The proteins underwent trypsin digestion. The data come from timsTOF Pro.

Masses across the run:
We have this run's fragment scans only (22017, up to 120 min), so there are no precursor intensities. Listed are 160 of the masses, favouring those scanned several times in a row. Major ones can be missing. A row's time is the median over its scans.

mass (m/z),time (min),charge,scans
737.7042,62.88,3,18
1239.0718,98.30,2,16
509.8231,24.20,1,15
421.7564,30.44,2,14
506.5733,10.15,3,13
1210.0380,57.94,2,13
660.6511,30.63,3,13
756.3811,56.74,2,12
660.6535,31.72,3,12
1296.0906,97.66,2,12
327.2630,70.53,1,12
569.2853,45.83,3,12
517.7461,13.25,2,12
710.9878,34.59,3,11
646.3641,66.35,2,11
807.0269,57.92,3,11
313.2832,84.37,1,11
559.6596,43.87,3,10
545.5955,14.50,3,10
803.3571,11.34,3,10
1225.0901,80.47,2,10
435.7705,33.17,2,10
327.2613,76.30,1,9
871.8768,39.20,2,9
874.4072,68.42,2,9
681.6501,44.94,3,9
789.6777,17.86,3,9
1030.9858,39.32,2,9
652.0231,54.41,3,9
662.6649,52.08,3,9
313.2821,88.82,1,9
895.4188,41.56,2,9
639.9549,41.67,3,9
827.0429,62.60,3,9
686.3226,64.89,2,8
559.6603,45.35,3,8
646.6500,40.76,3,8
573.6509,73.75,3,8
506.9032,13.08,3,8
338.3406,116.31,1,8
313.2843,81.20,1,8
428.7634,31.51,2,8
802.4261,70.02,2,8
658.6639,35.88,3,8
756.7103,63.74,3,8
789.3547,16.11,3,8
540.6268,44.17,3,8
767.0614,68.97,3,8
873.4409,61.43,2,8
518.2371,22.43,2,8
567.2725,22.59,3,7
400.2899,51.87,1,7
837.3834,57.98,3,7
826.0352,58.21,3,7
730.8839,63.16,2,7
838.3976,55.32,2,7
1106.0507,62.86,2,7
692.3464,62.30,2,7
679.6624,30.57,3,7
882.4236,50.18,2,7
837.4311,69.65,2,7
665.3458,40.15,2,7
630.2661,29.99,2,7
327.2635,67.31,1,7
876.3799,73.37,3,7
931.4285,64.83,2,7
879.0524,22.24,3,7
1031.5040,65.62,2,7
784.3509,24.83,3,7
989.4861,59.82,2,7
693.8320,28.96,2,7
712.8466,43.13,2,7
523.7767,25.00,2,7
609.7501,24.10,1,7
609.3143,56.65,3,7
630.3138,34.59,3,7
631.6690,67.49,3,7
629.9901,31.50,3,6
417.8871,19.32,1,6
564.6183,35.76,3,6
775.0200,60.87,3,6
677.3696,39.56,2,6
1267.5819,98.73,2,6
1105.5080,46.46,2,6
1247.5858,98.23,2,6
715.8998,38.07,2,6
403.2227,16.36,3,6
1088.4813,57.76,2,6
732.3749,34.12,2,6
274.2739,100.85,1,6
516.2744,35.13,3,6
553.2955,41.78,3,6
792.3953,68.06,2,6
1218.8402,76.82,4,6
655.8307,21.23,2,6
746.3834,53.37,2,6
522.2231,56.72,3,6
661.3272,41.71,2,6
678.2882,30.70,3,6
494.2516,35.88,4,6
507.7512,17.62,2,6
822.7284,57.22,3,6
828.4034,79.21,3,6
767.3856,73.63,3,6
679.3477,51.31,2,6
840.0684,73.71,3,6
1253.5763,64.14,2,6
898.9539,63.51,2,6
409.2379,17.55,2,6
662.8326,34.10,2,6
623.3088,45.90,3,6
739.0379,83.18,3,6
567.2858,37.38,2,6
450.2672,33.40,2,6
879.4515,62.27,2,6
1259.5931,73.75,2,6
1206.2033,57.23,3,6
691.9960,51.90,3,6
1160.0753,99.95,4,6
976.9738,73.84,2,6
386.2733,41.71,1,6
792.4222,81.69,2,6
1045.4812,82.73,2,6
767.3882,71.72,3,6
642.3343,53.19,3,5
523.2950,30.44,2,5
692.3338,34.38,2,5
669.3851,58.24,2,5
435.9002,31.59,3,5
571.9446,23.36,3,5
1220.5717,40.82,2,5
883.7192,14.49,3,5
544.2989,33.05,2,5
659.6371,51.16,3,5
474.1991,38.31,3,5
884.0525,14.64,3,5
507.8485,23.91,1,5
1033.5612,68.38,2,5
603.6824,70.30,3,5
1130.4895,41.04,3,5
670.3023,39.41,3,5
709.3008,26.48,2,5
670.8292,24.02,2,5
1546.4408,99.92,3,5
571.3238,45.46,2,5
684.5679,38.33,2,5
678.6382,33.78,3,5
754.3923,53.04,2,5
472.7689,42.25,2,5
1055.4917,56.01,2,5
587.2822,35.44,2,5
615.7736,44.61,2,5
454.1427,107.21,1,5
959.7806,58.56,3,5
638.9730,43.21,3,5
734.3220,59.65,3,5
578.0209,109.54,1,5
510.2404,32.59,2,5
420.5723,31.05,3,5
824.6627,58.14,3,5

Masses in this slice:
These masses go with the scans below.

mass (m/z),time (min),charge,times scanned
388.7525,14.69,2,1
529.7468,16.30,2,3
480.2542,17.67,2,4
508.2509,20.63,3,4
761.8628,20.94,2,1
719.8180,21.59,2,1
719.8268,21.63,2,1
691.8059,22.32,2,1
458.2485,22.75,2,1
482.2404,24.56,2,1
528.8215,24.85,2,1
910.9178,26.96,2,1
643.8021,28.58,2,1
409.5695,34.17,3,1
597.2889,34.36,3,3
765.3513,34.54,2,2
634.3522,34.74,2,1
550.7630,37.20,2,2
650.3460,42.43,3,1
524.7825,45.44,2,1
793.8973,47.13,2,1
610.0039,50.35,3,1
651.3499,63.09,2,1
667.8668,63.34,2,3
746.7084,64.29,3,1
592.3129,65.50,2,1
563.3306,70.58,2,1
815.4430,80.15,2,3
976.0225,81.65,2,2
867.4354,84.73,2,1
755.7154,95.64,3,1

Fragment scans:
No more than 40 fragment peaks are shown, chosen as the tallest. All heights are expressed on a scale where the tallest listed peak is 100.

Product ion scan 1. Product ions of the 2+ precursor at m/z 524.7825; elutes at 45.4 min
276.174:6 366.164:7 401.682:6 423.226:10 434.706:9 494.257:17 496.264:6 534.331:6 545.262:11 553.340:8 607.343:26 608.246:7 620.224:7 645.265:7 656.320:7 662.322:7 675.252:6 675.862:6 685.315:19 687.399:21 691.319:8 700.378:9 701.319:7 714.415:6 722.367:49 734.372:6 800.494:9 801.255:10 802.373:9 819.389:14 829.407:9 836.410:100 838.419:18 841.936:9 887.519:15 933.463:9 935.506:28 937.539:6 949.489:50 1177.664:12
Candidates, best first:
* VINDLAEFK (99%)
Assigned peaks: 423.226 y3; 494.257 y4; 607.343 y5; 722.367 y6; 819.389 y7-NH3; 836.410 y7; 949.489 y8

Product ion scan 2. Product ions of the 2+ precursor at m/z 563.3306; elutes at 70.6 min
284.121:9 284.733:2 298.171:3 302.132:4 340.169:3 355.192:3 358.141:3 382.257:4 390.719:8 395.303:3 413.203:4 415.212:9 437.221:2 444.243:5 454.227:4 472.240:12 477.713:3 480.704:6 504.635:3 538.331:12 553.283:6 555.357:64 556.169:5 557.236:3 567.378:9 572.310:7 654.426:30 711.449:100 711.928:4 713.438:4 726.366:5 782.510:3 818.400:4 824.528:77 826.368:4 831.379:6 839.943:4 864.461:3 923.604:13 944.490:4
Candidates, best first:
* DSVLGVPGLIR (99%)
Assigned peaks: 284.121 b3-H2O; 302.132 b3; 415.212 b4; 444.243 a5; 454.227 b5-H2O; 472.240 b5; 538.331 y5-NH3; 555.357 y5; 654.426 y6; 711.449 y7; 824.528 y8; 923.604 y9

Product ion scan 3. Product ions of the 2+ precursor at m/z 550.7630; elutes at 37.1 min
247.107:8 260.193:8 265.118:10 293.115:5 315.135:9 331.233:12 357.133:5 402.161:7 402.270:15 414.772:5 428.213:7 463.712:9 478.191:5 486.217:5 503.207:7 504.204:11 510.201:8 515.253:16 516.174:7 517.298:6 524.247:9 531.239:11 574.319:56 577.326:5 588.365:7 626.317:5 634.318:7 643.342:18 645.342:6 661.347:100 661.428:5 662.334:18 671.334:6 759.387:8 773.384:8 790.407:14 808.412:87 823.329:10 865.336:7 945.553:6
Candidates, best first:
* EYFSGDAALK (99%)
Assigned peaks: 260.193 y2; 265.118 a2; 293.115 b2; 331.233 y3; 402.270 y4; 517.298 y5; 574.319 y6; 643.342 y7-H2O; 661.347 y7; 790.407 y8-H2O; 808.412 y8; 823.329 b8-H2O

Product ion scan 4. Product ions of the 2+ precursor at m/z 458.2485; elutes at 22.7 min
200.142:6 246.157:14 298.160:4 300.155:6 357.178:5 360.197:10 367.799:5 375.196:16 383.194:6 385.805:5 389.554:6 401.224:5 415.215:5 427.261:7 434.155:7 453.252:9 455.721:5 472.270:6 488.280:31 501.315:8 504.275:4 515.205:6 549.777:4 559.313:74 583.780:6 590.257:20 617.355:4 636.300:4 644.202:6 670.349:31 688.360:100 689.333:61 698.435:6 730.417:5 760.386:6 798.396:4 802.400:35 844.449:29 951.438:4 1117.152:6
Candidates, best first:
* LLVDDNAR (80%)
Assigned peaks: 246.157 y2; 360.197 y3; 590.257 y5; 670.349 b6; 689.333 y6; 802.400 y7

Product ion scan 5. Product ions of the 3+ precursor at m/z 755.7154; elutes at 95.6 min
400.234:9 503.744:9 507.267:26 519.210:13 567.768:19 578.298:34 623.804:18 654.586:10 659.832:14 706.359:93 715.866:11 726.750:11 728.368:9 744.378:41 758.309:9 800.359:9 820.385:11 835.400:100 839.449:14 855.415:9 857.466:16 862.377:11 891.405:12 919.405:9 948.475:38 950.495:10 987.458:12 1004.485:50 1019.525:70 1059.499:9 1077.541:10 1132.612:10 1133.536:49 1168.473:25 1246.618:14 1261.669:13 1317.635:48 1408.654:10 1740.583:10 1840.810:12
Candidates, best first:
* ITGITEEIM[Oxidation]EIALEQAFNAR (99%)
Assigned peaks: 507.267 y4; 519.210 int(EEIM[Oxidation]); 578.298 y5; 706.359 y6; 744.378 b7; 835.400 y7; 839.449 b8-H2O; 857.466 b8; 948.475 y8; 1004.485 b9; 1019.525 y9; 1132.612 y10; 1133.536 b10; 1246.618 b11; 1261.669 y11; 1317.635 b12

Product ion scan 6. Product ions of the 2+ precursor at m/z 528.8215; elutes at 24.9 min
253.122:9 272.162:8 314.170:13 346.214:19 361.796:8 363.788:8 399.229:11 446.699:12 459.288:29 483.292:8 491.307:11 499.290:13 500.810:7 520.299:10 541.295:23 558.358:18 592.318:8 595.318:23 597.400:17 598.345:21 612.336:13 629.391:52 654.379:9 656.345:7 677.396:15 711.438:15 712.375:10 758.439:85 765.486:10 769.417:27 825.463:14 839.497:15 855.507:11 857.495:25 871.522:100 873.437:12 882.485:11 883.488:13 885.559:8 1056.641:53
Candidates, best first:
* GKLEAVLQAK (99%)
Assigned peaks: 314.170 int(LEA); 346.214 y3; 459.288 y4; 491.307 y9-H2O++; 499.290 b5; 558.358 y5; 598.345 b6; 629.391 y6; 711.438 b7; 758.439 y7; 839.497 b8; 871.522 y8; 1056.641 precursor

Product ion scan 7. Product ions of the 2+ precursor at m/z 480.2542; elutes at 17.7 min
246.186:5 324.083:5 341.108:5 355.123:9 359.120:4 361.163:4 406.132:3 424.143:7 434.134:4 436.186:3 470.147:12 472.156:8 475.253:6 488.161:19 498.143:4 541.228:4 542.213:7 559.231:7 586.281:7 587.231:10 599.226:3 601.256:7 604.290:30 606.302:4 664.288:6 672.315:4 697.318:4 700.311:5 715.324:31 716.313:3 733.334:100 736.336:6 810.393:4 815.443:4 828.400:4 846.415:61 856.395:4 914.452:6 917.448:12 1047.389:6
Candidates, best first:
* LIEENDVK (99%)
Assigned peaks: 246.186 y2; 341.108 int(END-H2O); 359.120 int(END); 475.253 y4; 488.161 int(EEND); 586.281 y5-H2O; 604.290 y5; 715.324 y6-H2O; 716.313 y6-NH3; 733.334 y6; 828.400 y7-H2O; 846.415 y7

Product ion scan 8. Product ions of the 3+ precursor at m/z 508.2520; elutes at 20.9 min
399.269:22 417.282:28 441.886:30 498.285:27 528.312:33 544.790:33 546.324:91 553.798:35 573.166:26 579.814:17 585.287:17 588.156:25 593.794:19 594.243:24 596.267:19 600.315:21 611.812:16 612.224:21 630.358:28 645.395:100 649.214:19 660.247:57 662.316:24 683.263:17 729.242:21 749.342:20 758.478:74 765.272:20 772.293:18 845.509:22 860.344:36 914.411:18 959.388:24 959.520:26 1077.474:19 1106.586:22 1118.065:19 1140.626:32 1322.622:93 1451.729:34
Candidates, best first:
* AETDM[Oxidation]NSLVEAAKK (99%)
Assigned peaks: 399.269 y4-H2O; 417.282 y4; 528.312 y5-H2O; 544.790 y10-H2O++; 546.324 y5; 553.798 y10++; 645.395 y6; 758.478 y7; 765.272 b7; 845.509 y8; 860.344 b8-H2O; 1106.586 y10

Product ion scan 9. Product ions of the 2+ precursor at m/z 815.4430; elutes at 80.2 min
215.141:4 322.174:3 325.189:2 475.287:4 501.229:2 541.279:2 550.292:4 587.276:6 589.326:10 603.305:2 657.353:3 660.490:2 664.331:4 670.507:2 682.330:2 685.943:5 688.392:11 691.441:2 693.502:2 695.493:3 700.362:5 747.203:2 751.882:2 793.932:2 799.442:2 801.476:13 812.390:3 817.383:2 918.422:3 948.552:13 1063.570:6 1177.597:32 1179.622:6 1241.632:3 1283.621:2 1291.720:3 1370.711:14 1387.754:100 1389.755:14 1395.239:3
Candidates, best first:
* EIPINDFLVNTNIK (99%)
Assigned peaks: 215.141 a2; 322.174 b3-H2O; 475.287 y4; 550.292 b5-NH3; 587.276 int(PINDF); 589.326 y5; 664.331 b6-H2O; 682.330 b6; 688.392 y6; 700.362 int(PINDFL); 801.476 y7; 812.390 b7-NH3; 948.552 y8; 1063.570 y9; 1177.597 y10; 1370.711 b12; 1387.754 y12

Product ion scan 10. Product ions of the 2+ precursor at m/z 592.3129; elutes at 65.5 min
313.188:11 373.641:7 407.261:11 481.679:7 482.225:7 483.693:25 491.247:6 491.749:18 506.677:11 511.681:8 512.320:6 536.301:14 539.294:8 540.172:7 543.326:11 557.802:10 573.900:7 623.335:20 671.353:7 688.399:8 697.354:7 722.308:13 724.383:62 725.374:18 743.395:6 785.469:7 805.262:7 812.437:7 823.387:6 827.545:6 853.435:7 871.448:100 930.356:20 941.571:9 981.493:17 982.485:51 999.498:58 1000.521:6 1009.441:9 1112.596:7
Candidates, best first:
* ALQFTSEFLK (99%)
Assigned peaks: 313.188 b3; 407.261 y3; 491.247 y8-H2O++; 491.749 y8-NH3++; 536.301 y4; 623.335 y5; 724.383 y6; 853.435 y7-H2O; 871.448 y7; 981.493 y8-H2O; 982.485 y8-NH3; 999.498 y8; 1112.596 y9

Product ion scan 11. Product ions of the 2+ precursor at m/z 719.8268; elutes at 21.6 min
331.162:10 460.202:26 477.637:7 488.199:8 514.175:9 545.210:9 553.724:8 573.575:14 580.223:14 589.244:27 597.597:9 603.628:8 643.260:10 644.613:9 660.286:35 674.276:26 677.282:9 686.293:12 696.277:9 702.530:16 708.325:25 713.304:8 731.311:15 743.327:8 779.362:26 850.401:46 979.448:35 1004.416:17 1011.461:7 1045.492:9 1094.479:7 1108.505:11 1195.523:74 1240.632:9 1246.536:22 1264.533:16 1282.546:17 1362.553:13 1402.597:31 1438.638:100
Candidates, best first:
* [Carbamidomethyl]-VSSEEAAWSSNSK (85%)
Assigned peaks: 331.162 b3; 460.202 b4; 589.244 b5; 660.286 b6; 708.325 y6; 713.304 b7-H2O; 731.311 b7; 779.362 y7; 850.401 y8; 979.448 y9; 1004.416 b9; 1108.505 y10; 1195.523 y11; 1264.533 y12-H2O; 1282.546 y12; 1438.638 precursor

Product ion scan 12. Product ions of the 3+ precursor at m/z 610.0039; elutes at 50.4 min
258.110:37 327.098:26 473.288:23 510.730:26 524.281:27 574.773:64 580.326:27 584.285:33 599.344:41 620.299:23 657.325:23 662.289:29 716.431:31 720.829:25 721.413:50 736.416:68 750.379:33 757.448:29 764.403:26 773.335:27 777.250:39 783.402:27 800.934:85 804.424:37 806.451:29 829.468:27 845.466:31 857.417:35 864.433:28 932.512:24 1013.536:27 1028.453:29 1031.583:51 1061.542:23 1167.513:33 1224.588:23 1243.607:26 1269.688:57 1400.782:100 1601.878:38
Candidates, best first:
* INEAIQQVSEQLTARK (90%)
Assigned peaks: 580.326 y10++; 716.431 y6; 736.416 y13++; 800.934 y14++; 932.512 y8; 1031.583 y9; 1269.688 y11-H2O; 1400.782 y12

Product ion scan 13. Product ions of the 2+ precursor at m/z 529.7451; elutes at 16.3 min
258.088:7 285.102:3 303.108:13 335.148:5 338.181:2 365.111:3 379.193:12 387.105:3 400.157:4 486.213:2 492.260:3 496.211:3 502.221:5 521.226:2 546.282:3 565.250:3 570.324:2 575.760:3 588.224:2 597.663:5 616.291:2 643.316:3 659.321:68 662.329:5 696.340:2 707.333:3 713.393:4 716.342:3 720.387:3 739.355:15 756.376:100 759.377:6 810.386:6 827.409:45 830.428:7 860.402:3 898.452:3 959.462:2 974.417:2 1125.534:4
Candidates, best first:
* C[Carbamidomethyl]AAPPINC[Carbamidomethyl]R (99%)
Assigned peaks: 285.102 b3-H2O; 303.108 b3; 335.148 y2; 400.157 b4; 521.226 precursor-NH3++; 659.321 y5; 739.355 y6-NH3; 756.376 y6; 810.386 y7-NH3; 827.409 y7; 898.452 y8

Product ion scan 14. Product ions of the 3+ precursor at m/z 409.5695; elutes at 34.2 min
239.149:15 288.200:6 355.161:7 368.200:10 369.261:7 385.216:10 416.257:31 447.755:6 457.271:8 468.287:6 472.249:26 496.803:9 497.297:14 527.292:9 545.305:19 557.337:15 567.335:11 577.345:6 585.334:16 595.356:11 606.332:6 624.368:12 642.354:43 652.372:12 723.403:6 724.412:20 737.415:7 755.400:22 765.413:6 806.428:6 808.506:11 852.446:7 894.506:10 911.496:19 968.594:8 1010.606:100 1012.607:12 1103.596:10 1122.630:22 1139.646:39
Candidates, best first:
* SEVRLPEGALR (99%)
Assigned peaks: 288.200 y2; 355.161 int(PEGA); 369.261 int(VRL); 385.216 int(EVR); 416.257 y4; 447.755 y8-NH3++; 472.249 b4; 496.803 y9-H2O++; 497.297 y9-NH3++; 527.292 y5-H2O; 545.305 y5; 557.337 a5; 585.334 b5; 642.354 y6; 894.506 y8-NH3; 1010.606 y9; 1122.630 y10-NH3; 1139.646 y10

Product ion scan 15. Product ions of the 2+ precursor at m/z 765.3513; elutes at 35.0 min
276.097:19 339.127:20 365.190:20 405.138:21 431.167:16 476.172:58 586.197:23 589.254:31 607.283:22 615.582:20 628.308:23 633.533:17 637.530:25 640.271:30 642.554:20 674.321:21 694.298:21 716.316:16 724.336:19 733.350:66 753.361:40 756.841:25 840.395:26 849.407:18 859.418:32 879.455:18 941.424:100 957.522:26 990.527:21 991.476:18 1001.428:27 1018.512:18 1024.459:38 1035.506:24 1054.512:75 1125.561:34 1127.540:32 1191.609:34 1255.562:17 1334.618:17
Candidates, best first:
* M[Oxidation]QEALTSLMQM[Dioxidation]AK (50%)
* M[Oxidation]QEALTSLM[Dioxidation]QMAK (40%)
Positional isomers that this scan does not fully resolve.
Assigned peaks, assuming the first: 276.097 b2; 405.138 b3; 476.172 b4; 589.254 b5; 640.271 y5; 753.361 y6; 756.841 precursor-NH3++; 840.395 y7; 941.424 y8; 1054.512 y9; 1125.561 y10

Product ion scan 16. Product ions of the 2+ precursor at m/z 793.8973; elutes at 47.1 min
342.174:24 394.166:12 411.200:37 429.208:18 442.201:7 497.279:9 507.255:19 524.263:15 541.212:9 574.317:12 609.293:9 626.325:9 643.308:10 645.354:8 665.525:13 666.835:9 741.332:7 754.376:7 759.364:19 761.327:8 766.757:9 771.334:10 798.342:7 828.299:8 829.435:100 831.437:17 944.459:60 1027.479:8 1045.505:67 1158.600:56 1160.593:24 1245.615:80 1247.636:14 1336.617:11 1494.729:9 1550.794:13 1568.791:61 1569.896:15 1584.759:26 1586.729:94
Candidates, best first:
* [Carbamidomethyl]-GNLSLTDPSAANIEK (65%)
Assigned peaks: 342.174 b3; 411.200 b4-H2O; 429.208 b4; 574.317 y5; 645.354 y6; 741.332 b7-NH3; 829.435 y8; 944.459 y9; 1027.479 y10-H2O; 1045.505 y10; 1158.600 y11; 1245.615 y12

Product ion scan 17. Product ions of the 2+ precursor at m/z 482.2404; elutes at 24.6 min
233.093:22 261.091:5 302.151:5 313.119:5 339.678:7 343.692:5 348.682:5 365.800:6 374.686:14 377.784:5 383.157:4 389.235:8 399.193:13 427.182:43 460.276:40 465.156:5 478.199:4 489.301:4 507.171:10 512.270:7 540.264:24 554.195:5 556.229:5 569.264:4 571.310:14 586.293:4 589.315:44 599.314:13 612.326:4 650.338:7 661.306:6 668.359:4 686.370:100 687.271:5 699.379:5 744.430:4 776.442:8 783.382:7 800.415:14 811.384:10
Candidates, best first:
* YNPEAELK (99%)
Assigned peaks: 261.091 b2-NH3; 343.692 y6++; 389.235 y3; 427.182 int(PEAE); 460.276 y4; 540.264 int(PEAEL); 571.310 y5-H2O; 589.315 y5; 668.359 y6-H2O; 686.370 y6; 687.271 b6-NH3; 783.382 y7-NH3; 800.415 y7

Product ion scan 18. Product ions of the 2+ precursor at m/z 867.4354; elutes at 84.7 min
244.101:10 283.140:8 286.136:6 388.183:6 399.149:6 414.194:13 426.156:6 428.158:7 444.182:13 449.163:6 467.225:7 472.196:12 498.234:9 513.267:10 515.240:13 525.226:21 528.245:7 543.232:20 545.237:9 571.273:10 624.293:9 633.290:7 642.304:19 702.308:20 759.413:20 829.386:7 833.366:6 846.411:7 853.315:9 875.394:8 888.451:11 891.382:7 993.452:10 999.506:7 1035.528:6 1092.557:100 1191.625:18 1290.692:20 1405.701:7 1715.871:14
Candidates, best first:
* EAGADVVGFEDLAEAIK (90%)
Assigned peaks: 286.136 int(ADV); 426.156 b5-H2O; 449.163 int(GFED); 515.240 a6; 525.226 b6-H2O; 543.232 b6; 624.293 b7-H2O; 642.304 b7; 759.413 y7; 846.411 b9; 888.451 y8; 1035.528 y9; 1092.557 y10; 1191.625 y11; 1290.692 y12; 1405.701 y13

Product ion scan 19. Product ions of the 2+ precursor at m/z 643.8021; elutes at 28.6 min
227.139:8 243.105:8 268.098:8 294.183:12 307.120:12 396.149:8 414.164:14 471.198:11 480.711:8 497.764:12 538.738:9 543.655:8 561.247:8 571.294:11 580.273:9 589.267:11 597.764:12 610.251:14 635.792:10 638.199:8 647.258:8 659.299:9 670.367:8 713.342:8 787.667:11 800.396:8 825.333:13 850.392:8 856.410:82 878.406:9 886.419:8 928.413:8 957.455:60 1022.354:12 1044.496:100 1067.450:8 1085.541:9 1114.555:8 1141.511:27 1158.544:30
Candidates, best first:
* [Carbamidomethyl]-ANSTGEVNYFK (85%)
Assigned peaks: 243.105 b2; 294.183 y2; 414.164 b4-NH3; 571.294 y4; 670.367 y5; 856.410 y7; 957.455 y8; 1044.496 y9; 1141.511 y10-NH3; 1158.544 y10

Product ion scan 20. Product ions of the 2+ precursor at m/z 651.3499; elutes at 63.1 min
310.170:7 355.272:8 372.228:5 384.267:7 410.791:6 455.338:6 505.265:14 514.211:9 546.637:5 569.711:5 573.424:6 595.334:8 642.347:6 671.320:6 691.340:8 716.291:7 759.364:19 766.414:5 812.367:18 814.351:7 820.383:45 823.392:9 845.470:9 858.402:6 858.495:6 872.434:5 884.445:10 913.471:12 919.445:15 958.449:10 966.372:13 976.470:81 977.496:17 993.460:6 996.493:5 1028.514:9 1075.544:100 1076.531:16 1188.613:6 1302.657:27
Candidates, best first:
* LLVGVEWDATAK (99%)
Assigned peaks: 372.228 y4-H2O; 505.265 y5; 642.347 precursor-H2O++; 691.340 y6; 820.383 y7; 919.445 y8; 958.449 y9-H2O; 976.470 y9; 1075.544 y10; 1188.613 y11

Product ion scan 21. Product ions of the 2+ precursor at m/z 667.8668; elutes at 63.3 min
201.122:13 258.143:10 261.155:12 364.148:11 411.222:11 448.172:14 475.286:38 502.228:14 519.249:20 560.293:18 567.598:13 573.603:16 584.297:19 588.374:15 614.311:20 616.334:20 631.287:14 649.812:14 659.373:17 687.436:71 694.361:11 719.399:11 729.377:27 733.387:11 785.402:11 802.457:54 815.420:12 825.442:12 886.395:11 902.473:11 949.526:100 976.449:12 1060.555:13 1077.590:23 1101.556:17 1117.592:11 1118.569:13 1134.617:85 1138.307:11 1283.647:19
Candidates, best first: no peptide assigned

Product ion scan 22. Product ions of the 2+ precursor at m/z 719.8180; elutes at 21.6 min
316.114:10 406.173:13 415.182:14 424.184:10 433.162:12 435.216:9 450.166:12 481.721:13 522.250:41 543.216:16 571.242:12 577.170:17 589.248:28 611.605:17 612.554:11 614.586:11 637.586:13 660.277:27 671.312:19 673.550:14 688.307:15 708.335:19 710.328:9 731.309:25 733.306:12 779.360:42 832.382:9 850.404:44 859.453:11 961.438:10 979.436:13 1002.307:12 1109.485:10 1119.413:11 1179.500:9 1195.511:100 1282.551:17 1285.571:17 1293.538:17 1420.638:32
Same precursor as scan 11 and at about the same time. Recurring here: scan 11's b6, b7, y6, y7, y8, y9, y11 and y12.
Candidates, best first:
* [Carbamidomethyl]-VSSEEAAWSSNSK (90%)
Assigned peaks: 435.216 y4; 481.721 y9-NH3++; 522.250 y5; 571.242 b5-H2O; 589.248 b5; 660.277 b6; 708.335 y6; 731.309 b7; 779.360 y7; 832.382 y8-H2O; 850.404 y8; 961.438 y9-H2O; 979.436 y9; 1195.511 y11; 1282.551 y12

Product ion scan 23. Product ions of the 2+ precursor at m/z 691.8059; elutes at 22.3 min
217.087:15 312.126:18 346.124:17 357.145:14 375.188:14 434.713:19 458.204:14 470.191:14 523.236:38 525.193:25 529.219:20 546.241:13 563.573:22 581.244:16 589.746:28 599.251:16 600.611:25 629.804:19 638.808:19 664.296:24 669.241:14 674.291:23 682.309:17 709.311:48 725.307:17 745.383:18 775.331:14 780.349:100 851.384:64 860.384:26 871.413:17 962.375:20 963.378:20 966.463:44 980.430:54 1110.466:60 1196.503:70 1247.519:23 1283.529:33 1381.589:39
Candidates, best first:
* VSSEEAAWSSN[Deamidated]SK (90%)
Assigned peaks: 346.124 int(SEE); 458.204 int(EAAW); 523.236 y5; 546.241 y10-H2O++; 589.746 y11-H2O++; 674.291 b7; 709.311 y6; 780.349 y7; 851.384 y8; 860.384 b8; 980.430 y9; 1196.503 y11; 1283.529 y12

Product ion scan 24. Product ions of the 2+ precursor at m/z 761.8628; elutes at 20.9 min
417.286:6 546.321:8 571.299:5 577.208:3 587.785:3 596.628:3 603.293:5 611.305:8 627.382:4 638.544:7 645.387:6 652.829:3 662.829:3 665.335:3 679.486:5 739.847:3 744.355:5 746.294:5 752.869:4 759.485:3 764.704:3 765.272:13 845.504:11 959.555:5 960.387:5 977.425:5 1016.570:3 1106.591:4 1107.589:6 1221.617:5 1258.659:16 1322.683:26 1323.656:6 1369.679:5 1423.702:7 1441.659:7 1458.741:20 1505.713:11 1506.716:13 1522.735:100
Same neutral mass as scan 8, in a different charge state and at about the same time. Recurring here: scan 8's b7, y4, y5, y6, y8 and y10.
Candidates, best first:
* AETDM[Oxidation]NSLVEAAKK (99%)
Assigned peaks: 417.286 y4; 546.321 y5; 611.305 y11++; 627.382 y6-H2O; 645.387 y6; 652.829 y12-H2O++; 752.869 precursor-H2O++; 765.272 b7; 845.504 y8; 959.555 y9; 960.387 b9-NH3; 977.425 b9; 1106.591 y10; 1221.617 y11; 1258.659 y12-CH4SO; 1322.683 y12; 1522.735 precursor

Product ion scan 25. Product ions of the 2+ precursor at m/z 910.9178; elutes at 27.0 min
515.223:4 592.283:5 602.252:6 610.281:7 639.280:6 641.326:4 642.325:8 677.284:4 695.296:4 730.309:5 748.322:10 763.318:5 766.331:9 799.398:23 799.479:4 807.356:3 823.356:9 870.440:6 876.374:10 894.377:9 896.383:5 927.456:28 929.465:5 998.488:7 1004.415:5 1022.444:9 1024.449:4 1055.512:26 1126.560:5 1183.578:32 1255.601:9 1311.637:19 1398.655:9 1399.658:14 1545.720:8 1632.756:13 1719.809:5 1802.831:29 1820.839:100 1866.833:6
Candidates, best first:
* TSSFSGAGAGAGAGTSGPAGPR (99%)
Assigned peaks: 592.283 y15++; 641.326 y7; 677.284 b8-H2O; 695.296 b8; 748.322 b9-H2O; 766.331 b9; 799.398 y9; 823.356 b10; 870.440 y10; 876.374 b11-H2O; 894.377 b11; 927.456 y11; 998.488 y12; 1004.415 b13-H2O; 1022.444 b13; 1055.512 y13; 1126.560 y14; 1183.578 y15; 1311.637 y17; 1398.655 y18; 1399.658 y18 iso1; 1545.720 y19; 1632.756 y20; 1719.809 y21; 1820.839 precursor

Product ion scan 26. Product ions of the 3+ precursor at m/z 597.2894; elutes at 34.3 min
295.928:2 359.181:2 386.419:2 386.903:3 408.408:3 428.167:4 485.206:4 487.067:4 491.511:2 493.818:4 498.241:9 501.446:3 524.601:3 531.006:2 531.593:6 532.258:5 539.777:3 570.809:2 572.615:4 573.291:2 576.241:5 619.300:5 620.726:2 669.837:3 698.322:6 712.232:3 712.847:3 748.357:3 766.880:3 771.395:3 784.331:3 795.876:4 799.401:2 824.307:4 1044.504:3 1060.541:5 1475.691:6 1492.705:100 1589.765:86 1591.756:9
Candidates, best first:
* EAPPGTC[Carbamidomethyl]PYRVIC[Carbamidomethyl]NR (90%)
Assigned peaks: 498.241 y12+++; 619.300 y9++; 669.837 y10++; 698.322 y11++; 1060.541 y8-NH3; 1475.691 y12-NH3; 1492.705 y12; 1589.765 y13

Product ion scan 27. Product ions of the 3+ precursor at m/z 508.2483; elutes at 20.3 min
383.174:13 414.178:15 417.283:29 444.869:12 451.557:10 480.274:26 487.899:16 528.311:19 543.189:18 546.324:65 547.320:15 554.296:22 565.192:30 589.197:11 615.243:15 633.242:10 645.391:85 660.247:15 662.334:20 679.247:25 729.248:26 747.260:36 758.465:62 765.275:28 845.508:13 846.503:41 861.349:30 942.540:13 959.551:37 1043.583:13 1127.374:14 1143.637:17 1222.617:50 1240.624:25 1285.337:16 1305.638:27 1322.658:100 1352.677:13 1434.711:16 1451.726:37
The same precursor as scan 8. The peaks in common include scan 8's b7, y4, y5, y6, y7 and y8.
Candidates, best first:
* AETDM[Oxidation]NSLVEAAKK (99%)
Assigned peaks: 417.283 y4; 480.274 y9++; 528.311 y5-H2O; 546.324 y5; 645.391 y6; 747.260 b7-H2O; 758.465 y7; 765.275 b7; 845.508 y8; 942.540 y9-NH3; 959.551 y9; 1305.638 y12-NH3; 1322.658 y12; 1451.726 y13

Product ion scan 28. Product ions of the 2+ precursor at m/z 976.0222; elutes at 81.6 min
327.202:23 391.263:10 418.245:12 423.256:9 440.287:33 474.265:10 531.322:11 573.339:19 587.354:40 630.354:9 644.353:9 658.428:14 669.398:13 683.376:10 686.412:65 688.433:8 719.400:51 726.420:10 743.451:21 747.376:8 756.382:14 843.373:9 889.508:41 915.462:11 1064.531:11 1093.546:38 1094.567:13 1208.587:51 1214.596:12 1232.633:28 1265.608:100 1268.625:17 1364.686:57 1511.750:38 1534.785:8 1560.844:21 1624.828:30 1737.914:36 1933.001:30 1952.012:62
Candidates, best first:
* NVILFVGDGM[Oxidation]GISTLTAAR (99%)
Assigned peaks: 327.202 b3; 418.245 y4; 423.256 b4-NH3; 440.287 b4; 531.322 y5; 587.354 b5; 658.428 a6; 669.398 b6-NH3; 686.412 b6; 719.400 y7; 726.420 b7-NH3; 743.451 b7; 747.376 y15-H2O++; 756.382 y15++; 889.508 y9; 1093.546 y11; 1208.587 y12; 1232.633 b12; 1265.608 y13; 1364.686 y14; 1511.750 y15; 1560.844 y16-CH4SO; 1624.828 y16; 1737.914 y17

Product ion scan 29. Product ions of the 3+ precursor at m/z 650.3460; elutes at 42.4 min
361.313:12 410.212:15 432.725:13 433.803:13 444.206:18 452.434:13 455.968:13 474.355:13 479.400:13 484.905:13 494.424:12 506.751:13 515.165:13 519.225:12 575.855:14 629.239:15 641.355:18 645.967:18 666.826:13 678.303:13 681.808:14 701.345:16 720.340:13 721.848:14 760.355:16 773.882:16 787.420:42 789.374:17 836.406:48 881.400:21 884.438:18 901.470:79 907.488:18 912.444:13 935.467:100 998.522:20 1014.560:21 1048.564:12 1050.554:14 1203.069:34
Candidates, best first:
* VRM[Oxidation]AINYAINQQGIVDK (90%)
Assigned peaks: 432.725 b7++; 641.355 y6-H2O; 701.345 b12-NH3++; 787.420 y7; 884.438 y8-NH3; 901.470 y8; 935.467 b8; 1014.560 y9; 1048.564 b9

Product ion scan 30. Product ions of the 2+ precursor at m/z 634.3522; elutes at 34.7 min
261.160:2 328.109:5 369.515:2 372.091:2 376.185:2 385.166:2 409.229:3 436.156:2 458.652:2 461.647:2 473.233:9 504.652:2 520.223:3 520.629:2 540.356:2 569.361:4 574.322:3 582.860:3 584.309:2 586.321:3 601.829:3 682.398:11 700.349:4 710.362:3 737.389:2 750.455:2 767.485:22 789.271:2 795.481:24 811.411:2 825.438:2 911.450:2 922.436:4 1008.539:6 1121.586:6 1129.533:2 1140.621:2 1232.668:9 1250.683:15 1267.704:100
Candidates, best first:
* ARIAGVNIPDNK (99%)
Assigned peaks: 261.160 y2; 376.185 y3; 473.233 y4; 586.321 y5; 682.398 b7; 700.349 y6; 767.485 a8; 795.481 b8; 1121.586 b11; 1267.704 precursor

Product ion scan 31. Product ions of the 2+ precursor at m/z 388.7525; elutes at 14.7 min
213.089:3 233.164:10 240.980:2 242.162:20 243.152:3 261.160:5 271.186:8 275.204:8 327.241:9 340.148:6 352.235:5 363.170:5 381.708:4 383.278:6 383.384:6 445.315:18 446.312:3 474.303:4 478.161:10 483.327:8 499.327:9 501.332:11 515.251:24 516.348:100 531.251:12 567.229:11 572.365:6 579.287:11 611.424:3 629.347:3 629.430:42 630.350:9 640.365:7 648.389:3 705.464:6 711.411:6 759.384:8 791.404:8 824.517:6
Candidates, best first:
* FIAGLKK (70%)
Assigned peaks: 233.164 a2; 243.152 b2-H2O; 261.160 b2; 275.204 y2; 445.315 y4; 499.327 y5-NH3; 516.348 y5; 629.430 y6

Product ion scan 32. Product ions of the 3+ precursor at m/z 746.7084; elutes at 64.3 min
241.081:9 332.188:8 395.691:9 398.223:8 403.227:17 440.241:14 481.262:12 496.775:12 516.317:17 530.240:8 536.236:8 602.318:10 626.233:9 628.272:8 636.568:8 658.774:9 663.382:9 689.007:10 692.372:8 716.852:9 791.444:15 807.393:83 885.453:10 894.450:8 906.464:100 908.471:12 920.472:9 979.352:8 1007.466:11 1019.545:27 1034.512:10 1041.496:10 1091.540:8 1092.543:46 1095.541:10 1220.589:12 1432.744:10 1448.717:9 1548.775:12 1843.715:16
Candidates, best first: no peptide assigned

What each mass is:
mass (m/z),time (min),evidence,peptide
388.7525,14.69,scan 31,FIAGLKK (uncertain)
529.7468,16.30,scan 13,C[Carbamidomethyl]AAPPINC[Carbamidomethyl]R
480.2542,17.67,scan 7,LIEENDVK
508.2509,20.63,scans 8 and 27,AETDM[Oxidation]NSLVEAAKK
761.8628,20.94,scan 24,AETDM[Oxidation]NSLVEAAKK
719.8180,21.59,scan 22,[Carbamidomethyl]-VSSEEAAWSSNSK
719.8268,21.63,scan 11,[Carbamidomethyl]-VSSEEAAWSSNSK
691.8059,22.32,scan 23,VSSEEAAWSSN[Deamidated]SK
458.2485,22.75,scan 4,LLVDDNAR (uncertain)
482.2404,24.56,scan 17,YNPEAELK
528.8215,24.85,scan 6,GKLEAVLQAK
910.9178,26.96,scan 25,TSSFSGAGAGAGAGTSGPAGPR
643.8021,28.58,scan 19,[Carbamidomethyl]-ANSTGEVNYFK
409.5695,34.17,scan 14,SEVRLPEGALR
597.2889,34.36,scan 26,EAPPGTC[Carbamidomethyl]PYRVIC[Carbamidomethyl]NR
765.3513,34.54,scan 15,M[Oxidation]QEALTSLMQM[Dioxidation]AK (site uncertain)
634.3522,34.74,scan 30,ARIAGVNIPDNK
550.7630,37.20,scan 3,EYFSGDAALK
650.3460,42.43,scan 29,VRM[Oxidation]AINYAINQQGIVDK
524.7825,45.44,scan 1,VINDLAEFK
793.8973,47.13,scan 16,[Carbamidomethyl]-GNLSLTDPSAANIEK (uncertain)
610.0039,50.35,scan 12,INEAIQQVSEQLTARK
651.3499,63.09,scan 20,LLVGVEWDATAK
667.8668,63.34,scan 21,unlabelled
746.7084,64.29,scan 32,unlabelled
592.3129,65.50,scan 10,ALQFTSEFLK
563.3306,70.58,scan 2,DSVLGVPGLIR
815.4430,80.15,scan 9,EIPINDFLVNTNIK
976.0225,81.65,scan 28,NVILFVGDGM[Oxidation]GISTLTAAR
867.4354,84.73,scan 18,EAGADVVGFEDLAEAIK
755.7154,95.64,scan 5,ITGITEEIM[Oxidation]EIALEQAFNAR